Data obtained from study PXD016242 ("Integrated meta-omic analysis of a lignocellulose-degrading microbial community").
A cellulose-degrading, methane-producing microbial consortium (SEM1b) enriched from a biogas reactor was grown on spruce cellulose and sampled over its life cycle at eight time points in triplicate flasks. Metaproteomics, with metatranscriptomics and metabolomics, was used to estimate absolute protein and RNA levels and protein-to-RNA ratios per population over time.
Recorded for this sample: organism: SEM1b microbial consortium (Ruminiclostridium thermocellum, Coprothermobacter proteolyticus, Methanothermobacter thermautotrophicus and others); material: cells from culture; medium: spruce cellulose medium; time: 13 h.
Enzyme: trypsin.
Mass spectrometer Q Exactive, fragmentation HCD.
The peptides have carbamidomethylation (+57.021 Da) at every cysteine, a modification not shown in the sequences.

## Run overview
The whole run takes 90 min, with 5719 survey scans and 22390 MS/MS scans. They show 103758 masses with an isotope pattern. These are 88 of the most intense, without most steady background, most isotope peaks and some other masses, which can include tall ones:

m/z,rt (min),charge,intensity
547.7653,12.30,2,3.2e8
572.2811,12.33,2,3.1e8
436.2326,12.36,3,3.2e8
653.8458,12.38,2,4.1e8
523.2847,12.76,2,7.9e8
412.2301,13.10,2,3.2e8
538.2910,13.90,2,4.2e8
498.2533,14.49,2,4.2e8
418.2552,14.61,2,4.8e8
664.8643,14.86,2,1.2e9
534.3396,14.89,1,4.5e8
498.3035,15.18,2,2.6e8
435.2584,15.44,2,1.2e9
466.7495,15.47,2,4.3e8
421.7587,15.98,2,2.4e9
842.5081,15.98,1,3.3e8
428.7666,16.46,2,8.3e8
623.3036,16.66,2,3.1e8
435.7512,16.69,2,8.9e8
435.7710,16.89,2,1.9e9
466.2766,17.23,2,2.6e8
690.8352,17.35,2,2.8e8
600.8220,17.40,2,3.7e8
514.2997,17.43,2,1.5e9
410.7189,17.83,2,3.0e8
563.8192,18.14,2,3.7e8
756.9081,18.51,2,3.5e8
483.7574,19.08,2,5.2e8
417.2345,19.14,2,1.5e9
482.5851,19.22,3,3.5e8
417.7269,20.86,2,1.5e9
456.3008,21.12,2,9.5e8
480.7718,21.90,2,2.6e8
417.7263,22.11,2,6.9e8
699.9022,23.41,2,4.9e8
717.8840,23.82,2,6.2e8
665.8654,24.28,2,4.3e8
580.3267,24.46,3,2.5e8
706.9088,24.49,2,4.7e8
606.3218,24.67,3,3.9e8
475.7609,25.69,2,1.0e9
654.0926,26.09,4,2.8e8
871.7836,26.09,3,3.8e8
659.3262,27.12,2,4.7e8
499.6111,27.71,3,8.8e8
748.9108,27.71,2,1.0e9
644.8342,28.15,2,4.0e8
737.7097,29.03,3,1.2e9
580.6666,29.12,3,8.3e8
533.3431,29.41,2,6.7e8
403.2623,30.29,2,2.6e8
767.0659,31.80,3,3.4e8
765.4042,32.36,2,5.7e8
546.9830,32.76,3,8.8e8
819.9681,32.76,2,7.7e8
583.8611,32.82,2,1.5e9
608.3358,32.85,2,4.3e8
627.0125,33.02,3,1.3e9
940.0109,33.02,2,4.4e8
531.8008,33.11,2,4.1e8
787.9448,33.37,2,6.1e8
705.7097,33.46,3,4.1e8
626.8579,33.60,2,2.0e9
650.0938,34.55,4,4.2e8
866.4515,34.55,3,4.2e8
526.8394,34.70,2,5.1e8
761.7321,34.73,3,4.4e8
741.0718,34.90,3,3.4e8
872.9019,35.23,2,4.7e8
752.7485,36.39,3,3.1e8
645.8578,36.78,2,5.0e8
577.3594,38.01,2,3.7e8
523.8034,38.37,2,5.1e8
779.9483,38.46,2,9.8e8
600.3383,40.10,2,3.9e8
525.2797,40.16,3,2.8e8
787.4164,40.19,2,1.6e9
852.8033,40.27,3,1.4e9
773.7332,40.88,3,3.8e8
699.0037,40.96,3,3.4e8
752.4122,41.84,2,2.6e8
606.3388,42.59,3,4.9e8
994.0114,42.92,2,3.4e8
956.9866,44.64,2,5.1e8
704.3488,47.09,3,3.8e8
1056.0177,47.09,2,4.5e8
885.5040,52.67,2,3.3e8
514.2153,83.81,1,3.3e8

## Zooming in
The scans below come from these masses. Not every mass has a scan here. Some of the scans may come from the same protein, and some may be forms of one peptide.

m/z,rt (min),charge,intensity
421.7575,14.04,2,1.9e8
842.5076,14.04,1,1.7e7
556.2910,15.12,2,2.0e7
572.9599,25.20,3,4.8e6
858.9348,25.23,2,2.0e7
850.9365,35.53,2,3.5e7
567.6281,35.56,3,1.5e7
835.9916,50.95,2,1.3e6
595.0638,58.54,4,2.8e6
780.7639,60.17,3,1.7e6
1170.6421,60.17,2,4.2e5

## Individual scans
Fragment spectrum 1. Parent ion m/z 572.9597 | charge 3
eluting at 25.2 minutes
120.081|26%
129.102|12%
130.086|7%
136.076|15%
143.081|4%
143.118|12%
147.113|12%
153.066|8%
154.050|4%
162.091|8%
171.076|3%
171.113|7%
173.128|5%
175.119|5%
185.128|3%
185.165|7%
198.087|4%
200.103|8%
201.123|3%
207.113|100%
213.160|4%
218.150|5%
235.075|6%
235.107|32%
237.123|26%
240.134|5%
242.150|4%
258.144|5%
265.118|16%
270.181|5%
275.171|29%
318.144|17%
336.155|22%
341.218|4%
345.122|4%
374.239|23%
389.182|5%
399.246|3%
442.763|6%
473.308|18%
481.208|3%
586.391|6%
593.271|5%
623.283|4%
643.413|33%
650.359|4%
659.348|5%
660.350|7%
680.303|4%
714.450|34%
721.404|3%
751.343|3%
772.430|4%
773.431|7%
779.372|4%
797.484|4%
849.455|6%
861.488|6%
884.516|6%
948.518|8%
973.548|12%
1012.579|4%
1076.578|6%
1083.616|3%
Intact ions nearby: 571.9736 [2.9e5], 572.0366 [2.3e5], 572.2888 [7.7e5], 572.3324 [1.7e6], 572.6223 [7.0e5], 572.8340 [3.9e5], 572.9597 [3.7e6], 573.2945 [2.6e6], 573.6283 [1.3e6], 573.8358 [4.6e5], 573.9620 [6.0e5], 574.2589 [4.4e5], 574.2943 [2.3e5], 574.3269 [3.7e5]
Best match: SFTYAAGASM(+15.99)AGIVVGAK, 99%
Fragment assignments:
207.113: a2+
714.450: y8+
643.413: y7+
235.107: b2+
275.171: y3+
237.123: int(TY-CO)
120.081: imm. F
374.239: y4+
336.155: b3+
473.308: y5+
318.144: b3-H2O+
265.118: int(TY)
136.076: imm. Y
129.102: y1-H2O+
147.113: y1+
143.118: int(GI-CO)
948.518: y10+
200.103: int(AAG)
171.113: int(GI)
130.086: y1-NH3+
185.165: int(IV-CO)
884.516: y10-CH4SO+
235.075: int(SM(+15.99))
586.391: y6+
861.488: y9+
1076.578: y12+
258.144: y3-NH3+
218.150: y2+
270.181: int(GIV)
389.182: int(M(+15.99)AGI)
797.484: y9-CH4SO+
680.303: b7-H2O+
341.218: int(AGIV)
623.283: b6-H2O+
143.081: int(AA)
1012.579: y12-CH4SO+
213.160: int(IV)
242.150: int(AGI)
201.123: y2-NH3+
751.343: b8-H2O+
481.208: b4-H2O+
1083.616: y13-CH4SO+

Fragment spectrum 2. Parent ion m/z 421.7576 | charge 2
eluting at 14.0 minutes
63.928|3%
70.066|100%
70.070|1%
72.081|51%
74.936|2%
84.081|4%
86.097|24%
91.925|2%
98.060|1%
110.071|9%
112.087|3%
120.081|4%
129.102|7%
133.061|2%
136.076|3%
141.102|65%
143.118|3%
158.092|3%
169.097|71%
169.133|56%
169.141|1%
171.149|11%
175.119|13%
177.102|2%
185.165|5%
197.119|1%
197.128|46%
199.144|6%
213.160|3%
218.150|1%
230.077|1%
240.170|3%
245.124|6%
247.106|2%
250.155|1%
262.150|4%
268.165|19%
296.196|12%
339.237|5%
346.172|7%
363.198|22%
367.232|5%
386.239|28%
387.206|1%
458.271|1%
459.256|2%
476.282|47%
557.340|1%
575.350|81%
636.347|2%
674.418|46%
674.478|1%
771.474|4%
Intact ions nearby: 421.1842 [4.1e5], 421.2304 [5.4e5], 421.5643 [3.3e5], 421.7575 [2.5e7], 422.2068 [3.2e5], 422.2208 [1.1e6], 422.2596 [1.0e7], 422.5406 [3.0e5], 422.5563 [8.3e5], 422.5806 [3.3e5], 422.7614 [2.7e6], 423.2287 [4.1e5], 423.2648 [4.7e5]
Best match: APVVLTSR, 99%
Fragment assignments:
70.066: imm. P
575.350: y5+
169.097: b2+
141.102: a2+
169.133: int(PV-CO)
72.081: imm. V
476.282: y4+
197.128: int(PV)
674.418: y6+
386.239: y7++
86.097: imm. L/I
363.198: y3+
268.165: b3+
175.119: y1+
296.196: int(PVV)
171.149: int(VV-CO)
346.172: y3-NH3+
245.124: y2-NH3+
199.144: int(VV)
367.232: b4+
339.237: a4+
185.165: int(VL-CO)
771.474: y7+
262.150: y2+
240.170: a3+
158.092: y1-NH3+
112.087: imm. R-NH3
213.160: int(VL)
459.256: y4-NH3+
557.340: y5-H2O+
250.155: b3-H2O+
458.271: y4-H2O+

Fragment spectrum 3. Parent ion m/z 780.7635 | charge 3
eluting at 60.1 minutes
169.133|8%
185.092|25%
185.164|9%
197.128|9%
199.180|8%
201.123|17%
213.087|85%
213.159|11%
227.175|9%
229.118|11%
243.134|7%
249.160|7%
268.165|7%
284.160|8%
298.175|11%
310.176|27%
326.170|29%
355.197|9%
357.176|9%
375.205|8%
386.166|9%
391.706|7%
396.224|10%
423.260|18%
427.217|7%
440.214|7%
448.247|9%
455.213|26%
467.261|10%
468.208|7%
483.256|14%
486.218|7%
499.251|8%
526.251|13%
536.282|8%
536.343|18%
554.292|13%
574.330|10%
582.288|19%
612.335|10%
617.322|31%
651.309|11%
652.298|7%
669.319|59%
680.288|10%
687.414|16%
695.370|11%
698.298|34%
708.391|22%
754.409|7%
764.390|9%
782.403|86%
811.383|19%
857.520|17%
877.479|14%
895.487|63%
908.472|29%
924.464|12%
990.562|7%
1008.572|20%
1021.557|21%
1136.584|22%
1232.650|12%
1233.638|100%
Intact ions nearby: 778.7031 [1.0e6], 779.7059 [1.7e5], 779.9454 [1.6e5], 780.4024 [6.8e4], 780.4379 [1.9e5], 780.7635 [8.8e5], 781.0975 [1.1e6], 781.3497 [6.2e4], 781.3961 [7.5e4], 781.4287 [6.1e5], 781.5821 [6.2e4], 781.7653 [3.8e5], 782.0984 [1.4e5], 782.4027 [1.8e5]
Best match: SPVAGAADILLVPDIEAGN(+0.98)ILYK, 98%
Fragment assignments:
1233.638: y11+
782.403: b9+
213.087: int(PD)
895.487: b10+
669.319: b8+
617.322: y11++
326.170: int(PDI)
908.472: y8+
310.176: y2+
455.213: int(PDIE)
185.092: b2+
708.391: y6+
1136.584: y10+
1021.557: y9+
1008.572: b11+
536.343: y4+
423.260: y3+
201.123: int(DI-CO)
877.479: b10-H2O+
483.256: b6+
554.292: b7+
526.251: int(PDIEA)
229.118: int(DI)
651.309: b8-H2O+
213.159: int(LV)
396.224: int(PVAGA)
467.261: int(PVAGAA)
355.197: b4+
197.128: int(PV)
185.164: int(LV-CO)
227.175: int(IL)
357.176: int(AGN(+0.98)I)
764.390: b9-H2O+
199.180: int(IL-CO)
169.133: int(PV-CO)
284.160: b3+
536.282: b7-H2O+
754.409: a9+
990.562: b11-H2O+
268.165: int(PVA)
243.134: int(IE)

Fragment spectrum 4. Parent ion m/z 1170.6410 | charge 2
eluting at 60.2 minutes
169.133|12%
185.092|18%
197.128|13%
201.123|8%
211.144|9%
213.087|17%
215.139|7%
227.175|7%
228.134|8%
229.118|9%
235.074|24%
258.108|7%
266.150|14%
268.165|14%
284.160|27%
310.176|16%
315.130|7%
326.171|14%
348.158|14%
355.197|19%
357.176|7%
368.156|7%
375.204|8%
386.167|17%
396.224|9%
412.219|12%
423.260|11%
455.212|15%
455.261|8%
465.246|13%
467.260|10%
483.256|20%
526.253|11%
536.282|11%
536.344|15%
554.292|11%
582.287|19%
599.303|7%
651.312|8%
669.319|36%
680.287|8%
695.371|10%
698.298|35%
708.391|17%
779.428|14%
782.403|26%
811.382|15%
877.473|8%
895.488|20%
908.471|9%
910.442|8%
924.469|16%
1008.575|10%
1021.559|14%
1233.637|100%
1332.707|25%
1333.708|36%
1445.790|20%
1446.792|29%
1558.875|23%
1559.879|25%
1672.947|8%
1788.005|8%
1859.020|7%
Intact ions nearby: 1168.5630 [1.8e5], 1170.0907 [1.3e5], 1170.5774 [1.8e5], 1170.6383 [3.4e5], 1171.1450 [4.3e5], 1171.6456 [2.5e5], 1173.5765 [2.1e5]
The same neutral mass as scan 3, in a different charge state and at about the same time. The peaks in common include that scan's b11+, y2+, y3+, y4+, y6+, y8+, y9+ and y11+.
Best match: SPVAGAADILLVPDIEAGN(+0.98)ILYK, 98%
Fragment assignments:
1233.637: y11+
669.319: b8+
1333.708: y12+ isotope
1446.792: y13+ isotope
284.160: b3+
782.403: b9+
1332.707: y12+
1559.879: y14+ isotope
1558.875: y14+
483.256: b6+
895.488: b10+
1445.790: y13+
355.197: b4+
185.092: b2+
708.391: y6+
213.087: int(PD)
310.176: y2+
455.212: int(PDIE)
536.344: y4+
266.150: b3-H2O+
1021.559: y9+
268.165: int(PVA)
779.428: y7+
326.171: int(PDI)
465.246: b6-H2O+
197.128: int(PV)
412.219: b5+
169.133: int(PV-CO)
423.260: y3+
536.282: b7-H2O+
526.253: int(PDIEA)
554.292: b7+
467.260: int(PVAGAA)
1008.575: b11+
396.224: int(PVAGA)
908.471: y8+
229.118: int(DI)
877.473: b10-H2O+
201.123: int(DI-CO)
651.312: b8-H2O+
228.134: int(VAG)
455.261: a6+
315.130: int(GAAD)
258.108: int(AAD)
357.176: int(AGN(+0.98)I)
227.175: int(IL)

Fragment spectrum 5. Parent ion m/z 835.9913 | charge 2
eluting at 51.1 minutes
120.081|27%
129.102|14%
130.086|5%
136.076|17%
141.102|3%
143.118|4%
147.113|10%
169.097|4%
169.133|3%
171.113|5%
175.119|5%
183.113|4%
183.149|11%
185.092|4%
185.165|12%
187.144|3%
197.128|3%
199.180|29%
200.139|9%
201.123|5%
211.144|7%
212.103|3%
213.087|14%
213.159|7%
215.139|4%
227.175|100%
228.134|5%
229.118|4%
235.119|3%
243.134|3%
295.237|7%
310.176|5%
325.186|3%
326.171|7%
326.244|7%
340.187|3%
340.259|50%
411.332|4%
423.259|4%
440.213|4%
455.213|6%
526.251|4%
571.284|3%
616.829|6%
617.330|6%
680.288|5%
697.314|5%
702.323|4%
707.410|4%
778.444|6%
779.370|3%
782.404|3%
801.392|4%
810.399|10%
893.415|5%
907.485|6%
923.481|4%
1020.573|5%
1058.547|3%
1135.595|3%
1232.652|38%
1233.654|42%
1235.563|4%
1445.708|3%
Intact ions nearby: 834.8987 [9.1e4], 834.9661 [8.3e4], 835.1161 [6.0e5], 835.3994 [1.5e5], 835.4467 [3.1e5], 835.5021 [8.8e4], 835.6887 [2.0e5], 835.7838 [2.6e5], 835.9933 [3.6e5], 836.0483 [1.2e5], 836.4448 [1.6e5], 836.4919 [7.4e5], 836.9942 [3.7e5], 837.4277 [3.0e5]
Best match: ILLVPDIEAGNILYK, 99%
Fragment assignments:
227.175: b2+
340.259: b3+
1233.654: y11+ isotope
1232.652: y11+
199.180: a2+
136.076: imm. Y
129.102: y1-H2O+
213.087: int(PD)
185.165: int(LV-CO)
147.113: y1+
200.139: int(NI-CO)
326.171: int(PDI)
213.159: int(LV)
326.244: int(LLV)
455.213: int(PDIE)
778.444: y7+
617.330: y11++ isotope
907.485: y8+
616.829: y11++
130.086: y1-NH3+
201.123: int(DI-CO)
310.176: y2+
1020.573: y9+
228.134: int(NI)
707.410: y6+
215.139: int(IE-CO)
229.118: int(DI)
185.092: int(PD-CO)
423.259: y3+
526.251: int(PDIEA)
243.134: int(IE)
197.128: int(VP)
169.133: int(VP-CO)
1135.595: y10+

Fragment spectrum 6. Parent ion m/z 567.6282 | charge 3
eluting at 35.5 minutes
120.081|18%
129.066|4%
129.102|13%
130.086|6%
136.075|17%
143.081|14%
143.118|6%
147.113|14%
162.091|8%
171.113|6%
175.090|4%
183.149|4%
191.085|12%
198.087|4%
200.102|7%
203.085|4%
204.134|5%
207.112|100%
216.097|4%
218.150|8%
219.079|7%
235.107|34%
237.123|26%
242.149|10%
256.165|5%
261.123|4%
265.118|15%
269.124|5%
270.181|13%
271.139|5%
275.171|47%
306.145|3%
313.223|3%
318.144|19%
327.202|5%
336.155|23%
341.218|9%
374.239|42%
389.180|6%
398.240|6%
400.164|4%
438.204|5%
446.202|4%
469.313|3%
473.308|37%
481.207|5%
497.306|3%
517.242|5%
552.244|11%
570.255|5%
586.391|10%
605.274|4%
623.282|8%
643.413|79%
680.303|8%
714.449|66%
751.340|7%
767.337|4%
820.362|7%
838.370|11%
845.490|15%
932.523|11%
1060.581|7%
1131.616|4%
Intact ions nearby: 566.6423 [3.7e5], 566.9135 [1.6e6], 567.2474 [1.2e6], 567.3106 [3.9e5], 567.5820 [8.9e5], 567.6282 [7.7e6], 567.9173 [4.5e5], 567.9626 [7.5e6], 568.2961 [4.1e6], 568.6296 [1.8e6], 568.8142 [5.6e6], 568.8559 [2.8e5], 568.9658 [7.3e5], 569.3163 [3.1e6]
Relative to scan 1, the neutral mass is about 15.99 Da lighter. Shared peaks include that scan's y1+, y2+, y3+, y4+, y5+, y6+, y7+ and y8+. Shifted by that mass: scan 1's y9+ to 845.490, y10+ to 932.523, y12+ to 1060.581.
Best match: SFTYAAGASMAGIVVGAK, 99%
Fragment assignments:
207.112: a2+
643.413: y7+
714.449: y8+
275.171: y3+
374.239: y4+
473.308: y5+
235.107: b2+
237.123: int(TY-CO)
336.155: b3+
318.144: b3-H2O+
120.081: imm. F
136.075: imm. Y
265.118: int(TY)
845.490: y9+
143.081: int(AA)
147.113: y1+
129.102: y1-H2O+
270.181: int(GIV)
191.085: int(SM-CO)
552.244: b5-H2O+
838.370: b9-H2O+
932.523: y10+
242.149: int(AGI)
586.391: y6+
341.218: int(AGIV)
218.150: y2+
680.303: b7-H2O+
623.282: b6-H2O+
751.340: b8-H2O+
1060.581: y12+
219.079: int(SM)
200.102: int(AAG)
143.118: int(GI-CO)
130.086: y1-NH3+
171.113: int(GI)
481.207: b4-H2O+
570.255: b5+
327.202: int(VVGA)
256.165: int(VVG)
271.139: int(AAGA)
198.087: int(GAS-H2O)
175.090: int(MA-CO)
203.085: int(MA)
1131.616: y13+
129.066: int(AG)
216.097: int(GAS)
306.145: int(YAA)

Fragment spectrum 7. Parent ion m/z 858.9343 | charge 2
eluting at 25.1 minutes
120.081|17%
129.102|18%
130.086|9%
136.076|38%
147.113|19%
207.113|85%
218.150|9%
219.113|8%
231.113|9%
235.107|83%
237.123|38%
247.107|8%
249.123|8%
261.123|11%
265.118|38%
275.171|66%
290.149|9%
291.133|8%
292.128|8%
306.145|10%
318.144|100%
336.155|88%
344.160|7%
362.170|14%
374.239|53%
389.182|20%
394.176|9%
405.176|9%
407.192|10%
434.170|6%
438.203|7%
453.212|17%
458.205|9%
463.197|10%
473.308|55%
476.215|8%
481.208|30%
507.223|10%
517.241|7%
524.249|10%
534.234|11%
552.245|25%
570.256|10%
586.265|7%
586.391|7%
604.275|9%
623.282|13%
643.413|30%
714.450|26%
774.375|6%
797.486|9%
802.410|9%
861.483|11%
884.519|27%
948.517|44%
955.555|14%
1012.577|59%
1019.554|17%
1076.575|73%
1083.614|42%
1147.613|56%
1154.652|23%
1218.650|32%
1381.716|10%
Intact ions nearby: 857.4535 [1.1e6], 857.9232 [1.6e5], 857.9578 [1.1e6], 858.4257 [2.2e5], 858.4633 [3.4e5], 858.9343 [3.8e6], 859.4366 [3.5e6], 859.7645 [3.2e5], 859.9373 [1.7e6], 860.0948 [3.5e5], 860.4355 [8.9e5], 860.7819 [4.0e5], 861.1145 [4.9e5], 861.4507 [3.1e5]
Same neutral mass as scan 1, at another charge and at about the same time. Recurring here: scan 1's y4+, y5+, y6+, y7+, y8+, y9+, y10+ and y12+.
Best match: SFTYAAGASM(+15.99)AGIVVGAK, 99%
Fragment assignments:
318.144: b3-H2O+
336.155: b3+
207.113: a2+
235.107: b2+
1076.575: y12+
275.171: y3+
1012.577: y12-CH4SO+
1147.613: y13+
473.308: y5+
374.239: y4+
948.517: y10+
1083.614: y13-CH4SO+
265.118: int(TY)
237.123: int(TY-CO)
136.076: imm. Y
1218.650: y14+
481.208: b4-H2O+
643.413: y7+
884.519: y10-CH4SO+
714.450: y8+
552.245: b5-H2O+
1154.652: y14-CH4SO+
389.182: int(M(+15.99)AGI)
147.113: y1+
129.102: y1-H2O+
120.081: imm. F
1019.554: y11+
955.555: y11-CH4SO+
623.282: b6-H2O+
861.483: y9+
407.192: int(TYAA)
570.256: b5+
306.145: int(YAA)
1381.716: y15+
797.486: y9-CH4SO+
218.150: y2+
130.086: y1-NH3+
231.113: int(FT-H2O)
247.107: int(TY-H2O)
249.123: int(FT)
586.391: y6+

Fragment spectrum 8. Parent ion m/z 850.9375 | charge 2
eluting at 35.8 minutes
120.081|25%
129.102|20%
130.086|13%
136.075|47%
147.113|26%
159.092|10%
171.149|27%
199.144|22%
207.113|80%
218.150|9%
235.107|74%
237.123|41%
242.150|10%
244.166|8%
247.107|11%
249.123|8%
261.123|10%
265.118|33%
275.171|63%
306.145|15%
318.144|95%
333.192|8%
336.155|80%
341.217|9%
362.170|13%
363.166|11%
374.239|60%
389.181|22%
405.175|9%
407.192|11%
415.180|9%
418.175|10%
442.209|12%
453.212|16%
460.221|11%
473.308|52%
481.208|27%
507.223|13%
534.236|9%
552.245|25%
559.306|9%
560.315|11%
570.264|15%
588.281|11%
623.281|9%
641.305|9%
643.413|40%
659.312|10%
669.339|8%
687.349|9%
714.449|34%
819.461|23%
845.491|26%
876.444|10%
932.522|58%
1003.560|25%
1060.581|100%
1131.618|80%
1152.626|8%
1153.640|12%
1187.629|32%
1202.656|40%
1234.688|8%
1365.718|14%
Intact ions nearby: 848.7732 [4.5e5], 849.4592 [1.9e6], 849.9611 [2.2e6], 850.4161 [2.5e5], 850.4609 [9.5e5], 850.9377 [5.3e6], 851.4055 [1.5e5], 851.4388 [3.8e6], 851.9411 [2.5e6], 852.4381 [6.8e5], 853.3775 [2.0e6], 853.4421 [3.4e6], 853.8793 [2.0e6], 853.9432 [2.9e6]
Same neutral mass as scan 6, at another charge and at about the same time. The peaks in common include that scan's y4+, y5+, y7+, y8+, y9+, y10+, y12+ and y13+.
Best match: SFTYAAGASMAGIVVGAK, 99%
Fragment assignments:
1060.581: y12+
318.144: b3-H2O+
207.113: a2+
1131.618: y13+
336.155: b3+
235.107: b2+
275.171: y3+
374.239: y4+
932.522: y10+
473.308: y5+
136.075: imm. Y
237.123: int(TY-CO)
1202.656: y14+
643.413: y7+
714.449: y8+
265.118: int(TY)
481.208: b4-H2O+
171.149: int(VV-CO)
147.113: y1+
845.491: y9+
1003.560: y11+
120.081: imm. F
552.245: b5-H2O+
199.144: int(VV)
129.102: y1-H2O+
306.145: int(YAA)
1365.718: y15+
130.086: y1-NH3+
363.166: int(YAAG)
247.107: int(TY-H2O)
407.192: int(TYAA)
242.150: int(AGI)
218.150: y2+
623.281: b6-H2O+
341.217: int(AGIV)
249.123: int(FT)

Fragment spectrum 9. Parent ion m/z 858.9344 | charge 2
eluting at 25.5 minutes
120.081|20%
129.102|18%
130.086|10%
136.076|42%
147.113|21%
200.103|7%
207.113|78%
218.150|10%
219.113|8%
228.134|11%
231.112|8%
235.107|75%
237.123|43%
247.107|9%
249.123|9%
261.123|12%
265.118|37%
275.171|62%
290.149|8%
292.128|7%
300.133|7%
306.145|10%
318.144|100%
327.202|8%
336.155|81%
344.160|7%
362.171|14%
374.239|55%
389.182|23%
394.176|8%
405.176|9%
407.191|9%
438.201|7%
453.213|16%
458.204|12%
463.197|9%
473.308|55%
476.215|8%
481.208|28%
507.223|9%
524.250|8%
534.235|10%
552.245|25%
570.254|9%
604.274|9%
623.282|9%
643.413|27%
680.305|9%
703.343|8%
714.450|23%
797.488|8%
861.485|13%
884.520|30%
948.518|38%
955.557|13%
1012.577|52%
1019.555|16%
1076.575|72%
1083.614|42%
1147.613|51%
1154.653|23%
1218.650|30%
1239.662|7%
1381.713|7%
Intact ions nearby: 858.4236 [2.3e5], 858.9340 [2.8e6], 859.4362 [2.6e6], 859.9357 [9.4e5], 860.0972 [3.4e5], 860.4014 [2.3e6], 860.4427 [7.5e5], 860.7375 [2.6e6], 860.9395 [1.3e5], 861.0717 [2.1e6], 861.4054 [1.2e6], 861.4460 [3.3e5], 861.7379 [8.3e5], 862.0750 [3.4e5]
Same precursor as scan 7 and at about the same time. Shared peaks include that scan's y8+, y9+, y10+, y11+, y12+, y13+, y14+ and y15+.
Best match: SFTYAAGASM(+15.99)AGIVVGAK, 99%
Fragment assignments:
318.144: b3-H2O+
336.155: b3+
207.113: a2+
235.107: b2+
1076.575: y12+
275.171: y3+
473.308: y5+
374.239: y4+
1012.577: y12-CH4SO+
1147.613: y13+
237.123: int(TY-CO)
136.076: imm. Y
1083.614: y13-CH4SO+
948.518: y10+
265.118: int(TY)
884.520: y10-CH4SO+
1218.650: y14+
481.208: b4-H2O+
643.413: y7+
552.245: b5-H2O+
389.182: int(M(+15.99)AGI)
1154.653: y14-CH4SO+
714.450: y8+
147.113: y1+
120.081: imm. F
129.102: y1-H2O+
1019.555: y11+
955.557: y11-CH4SO+
861.485: y9+
228.134: int(VGA)
306.145: int(YAA)
218.150: y2+
130.086: y1-NH3+
623.282: b6-H2O+
570.254: b5+
680.305: b7-H2O+
247.107: int(TY-H2O)
249.123: int(FT)
407.191: int(TYAA)
797.488: y9-CH4SO+
327.202: int(VVGA)
231.112: int(FT-H2O)
200.103: int(AAG)
1381.713: y15+

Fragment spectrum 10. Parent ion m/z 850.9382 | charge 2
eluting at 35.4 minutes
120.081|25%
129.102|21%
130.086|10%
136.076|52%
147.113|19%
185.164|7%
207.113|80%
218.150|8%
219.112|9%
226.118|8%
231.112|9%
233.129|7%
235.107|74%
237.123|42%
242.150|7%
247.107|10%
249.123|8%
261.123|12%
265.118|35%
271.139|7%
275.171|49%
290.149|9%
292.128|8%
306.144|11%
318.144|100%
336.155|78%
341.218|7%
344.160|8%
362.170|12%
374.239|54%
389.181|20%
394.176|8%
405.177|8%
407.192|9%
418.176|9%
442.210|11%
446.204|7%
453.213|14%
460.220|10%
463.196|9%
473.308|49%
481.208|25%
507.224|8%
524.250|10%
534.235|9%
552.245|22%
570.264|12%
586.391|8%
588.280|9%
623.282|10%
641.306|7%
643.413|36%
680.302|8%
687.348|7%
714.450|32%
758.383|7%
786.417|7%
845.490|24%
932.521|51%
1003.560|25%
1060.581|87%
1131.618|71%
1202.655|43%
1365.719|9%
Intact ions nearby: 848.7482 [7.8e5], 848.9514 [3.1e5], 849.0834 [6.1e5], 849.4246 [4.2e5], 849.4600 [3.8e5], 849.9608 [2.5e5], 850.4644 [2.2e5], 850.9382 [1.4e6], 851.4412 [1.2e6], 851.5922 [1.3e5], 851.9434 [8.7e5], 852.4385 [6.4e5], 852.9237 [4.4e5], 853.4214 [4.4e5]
The same neutral mass as scan 6, in a different charge state and at about the same time. The peaks in common include scan 6's y5+, y6+, y7+, y8+, y9+, y10+, y12+ and y13+.
Best match: SFTYAAGASMAGIVVGAK, 99%
Fragment assignments:
318.144: b3-H2O+
1060.581: y12+
207.113: a2+
336.155: b3+
235.107: b2+
1131.618: y13+
374.239: y4+
136.076: imm. Y
932.521: y10+
473.308: y5+
275.171: y3+
1202.655: y14+
237.123: int(TY-CO)
643.413: y7+
265.118: int(TY)
714.450: y8+
120.081: imm. F
1003.560: y11+
481.208: b4-H2O+
845.490: y9+
552.245: b5-H2O+
129.102: y1-H2O+
147.113: y1+
306.144: int(YAA)
247.107: int(TY-H2O)
130.086: y1-NH3+
623.282: b6-H2O+
1365.719: y15+
231.112: int(FT-H2O)
407.192: int(TYAA)
249.123: int(FT)
218.150: y2+
680.302: b7-H2O+
586.391: y6+
271.139: int(AAGA)
341.218: int(AGIV)
242.150: int(AGI)

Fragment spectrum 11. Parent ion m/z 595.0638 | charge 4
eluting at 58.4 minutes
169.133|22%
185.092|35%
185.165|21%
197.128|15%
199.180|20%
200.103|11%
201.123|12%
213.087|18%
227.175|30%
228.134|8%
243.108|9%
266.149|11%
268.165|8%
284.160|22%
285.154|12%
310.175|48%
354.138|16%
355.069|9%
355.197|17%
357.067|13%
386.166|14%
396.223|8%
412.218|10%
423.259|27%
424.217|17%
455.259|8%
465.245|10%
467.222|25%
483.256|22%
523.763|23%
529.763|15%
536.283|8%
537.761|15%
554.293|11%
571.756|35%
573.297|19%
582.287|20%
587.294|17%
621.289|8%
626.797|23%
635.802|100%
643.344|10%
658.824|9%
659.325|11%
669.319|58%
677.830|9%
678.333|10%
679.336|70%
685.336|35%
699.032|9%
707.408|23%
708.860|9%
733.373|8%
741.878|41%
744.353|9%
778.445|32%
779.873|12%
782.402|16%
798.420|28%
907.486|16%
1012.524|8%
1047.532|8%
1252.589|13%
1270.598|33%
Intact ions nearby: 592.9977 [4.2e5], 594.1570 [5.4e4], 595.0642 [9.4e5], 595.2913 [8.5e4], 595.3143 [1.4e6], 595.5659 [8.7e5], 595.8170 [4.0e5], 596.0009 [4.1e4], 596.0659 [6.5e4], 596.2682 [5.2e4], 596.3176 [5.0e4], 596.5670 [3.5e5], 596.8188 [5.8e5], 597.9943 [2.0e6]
Relative to scan 3, the neutral mass is about 36.96 Da heavier. Shared peaks include scan 3's b3+, b4+, b6+, b7+, b8+, b9+, y2+ and y3+. Shifted by that mass, divided by the ion's charge: scan 3's y11+ to 1270.598, y11++ to 635.802.
Best match: SPVAGAADILLVPDIEAGNILYK with a calcium ion in place of two protons (+37.947 Da); the site is not settled, 90%
Fragment assignments:
635.802: y11++
669.319: b8+
310.175: y2+
741.878: y13++
185.092: b2+
685.336: y12++
1270.598: y11+
778.445: y7+
227.175: int(IL)
798.420: y14++
423.259: y3+
707.408: y6+
626.797: y11-H2O++
169.133: int(PV-CO)
483.256: b6+
284.160: b3+
199.180: int(IL-CO)
355.197: b4+
782.402: b9+
907.486: y8+
197.128: int(PV)
1252.589: y11-H2O+
285.154: int(GNI)
266.149: b3-H2O+
200.103: int(AGA)
554.293: b7+
412.218: b5+
465.245: b6-H2O+
243.108: int(AGN)
455.259: a6+
1047.532: y20++
268.165: int(PVA)
396.223: int(PVAGA)
536.283: b7-H2O+
228.134: int(NI)

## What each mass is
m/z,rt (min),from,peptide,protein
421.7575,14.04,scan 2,APVVLTSR,ptb2
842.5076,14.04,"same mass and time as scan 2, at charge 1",APVVLTSR,ptb2
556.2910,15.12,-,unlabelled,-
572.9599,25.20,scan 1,SFTYAAGASM(+15.99)AGIVVGAK,ptb2
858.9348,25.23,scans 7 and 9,SFTYAAGASM(+15.99)AGIVVGAK,ptb2
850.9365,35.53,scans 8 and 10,SFTYAAGASMAGIVVGAK,ptb2
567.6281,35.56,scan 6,SFTYAAGASMAGIVVGAK,ptb2
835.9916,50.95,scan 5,ILLVPDIEAGNILYK,ptb2
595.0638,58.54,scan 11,SPVAGAADILLVPDIEAGNILYK with a calcium ion in place of two protons (+37.947 Da); the site is not settled,ptb2
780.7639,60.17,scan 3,SPVAGAADILLVPDIEAGN(+0.98)ILYK,ptb2
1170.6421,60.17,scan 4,SPVAGAADILLVPDIEAGN(+0.98)ILYK,ptb2

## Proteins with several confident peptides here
- Scans 1, 2, 3, 4, 5, 6, 7, 8, 9, 10 and 11: 4 peptides of Phosphate butyryltransferase (ptb2, B5YA15, Coprothermobacter proteolyticus). These scans cover residues 232-280 of its 303 residues.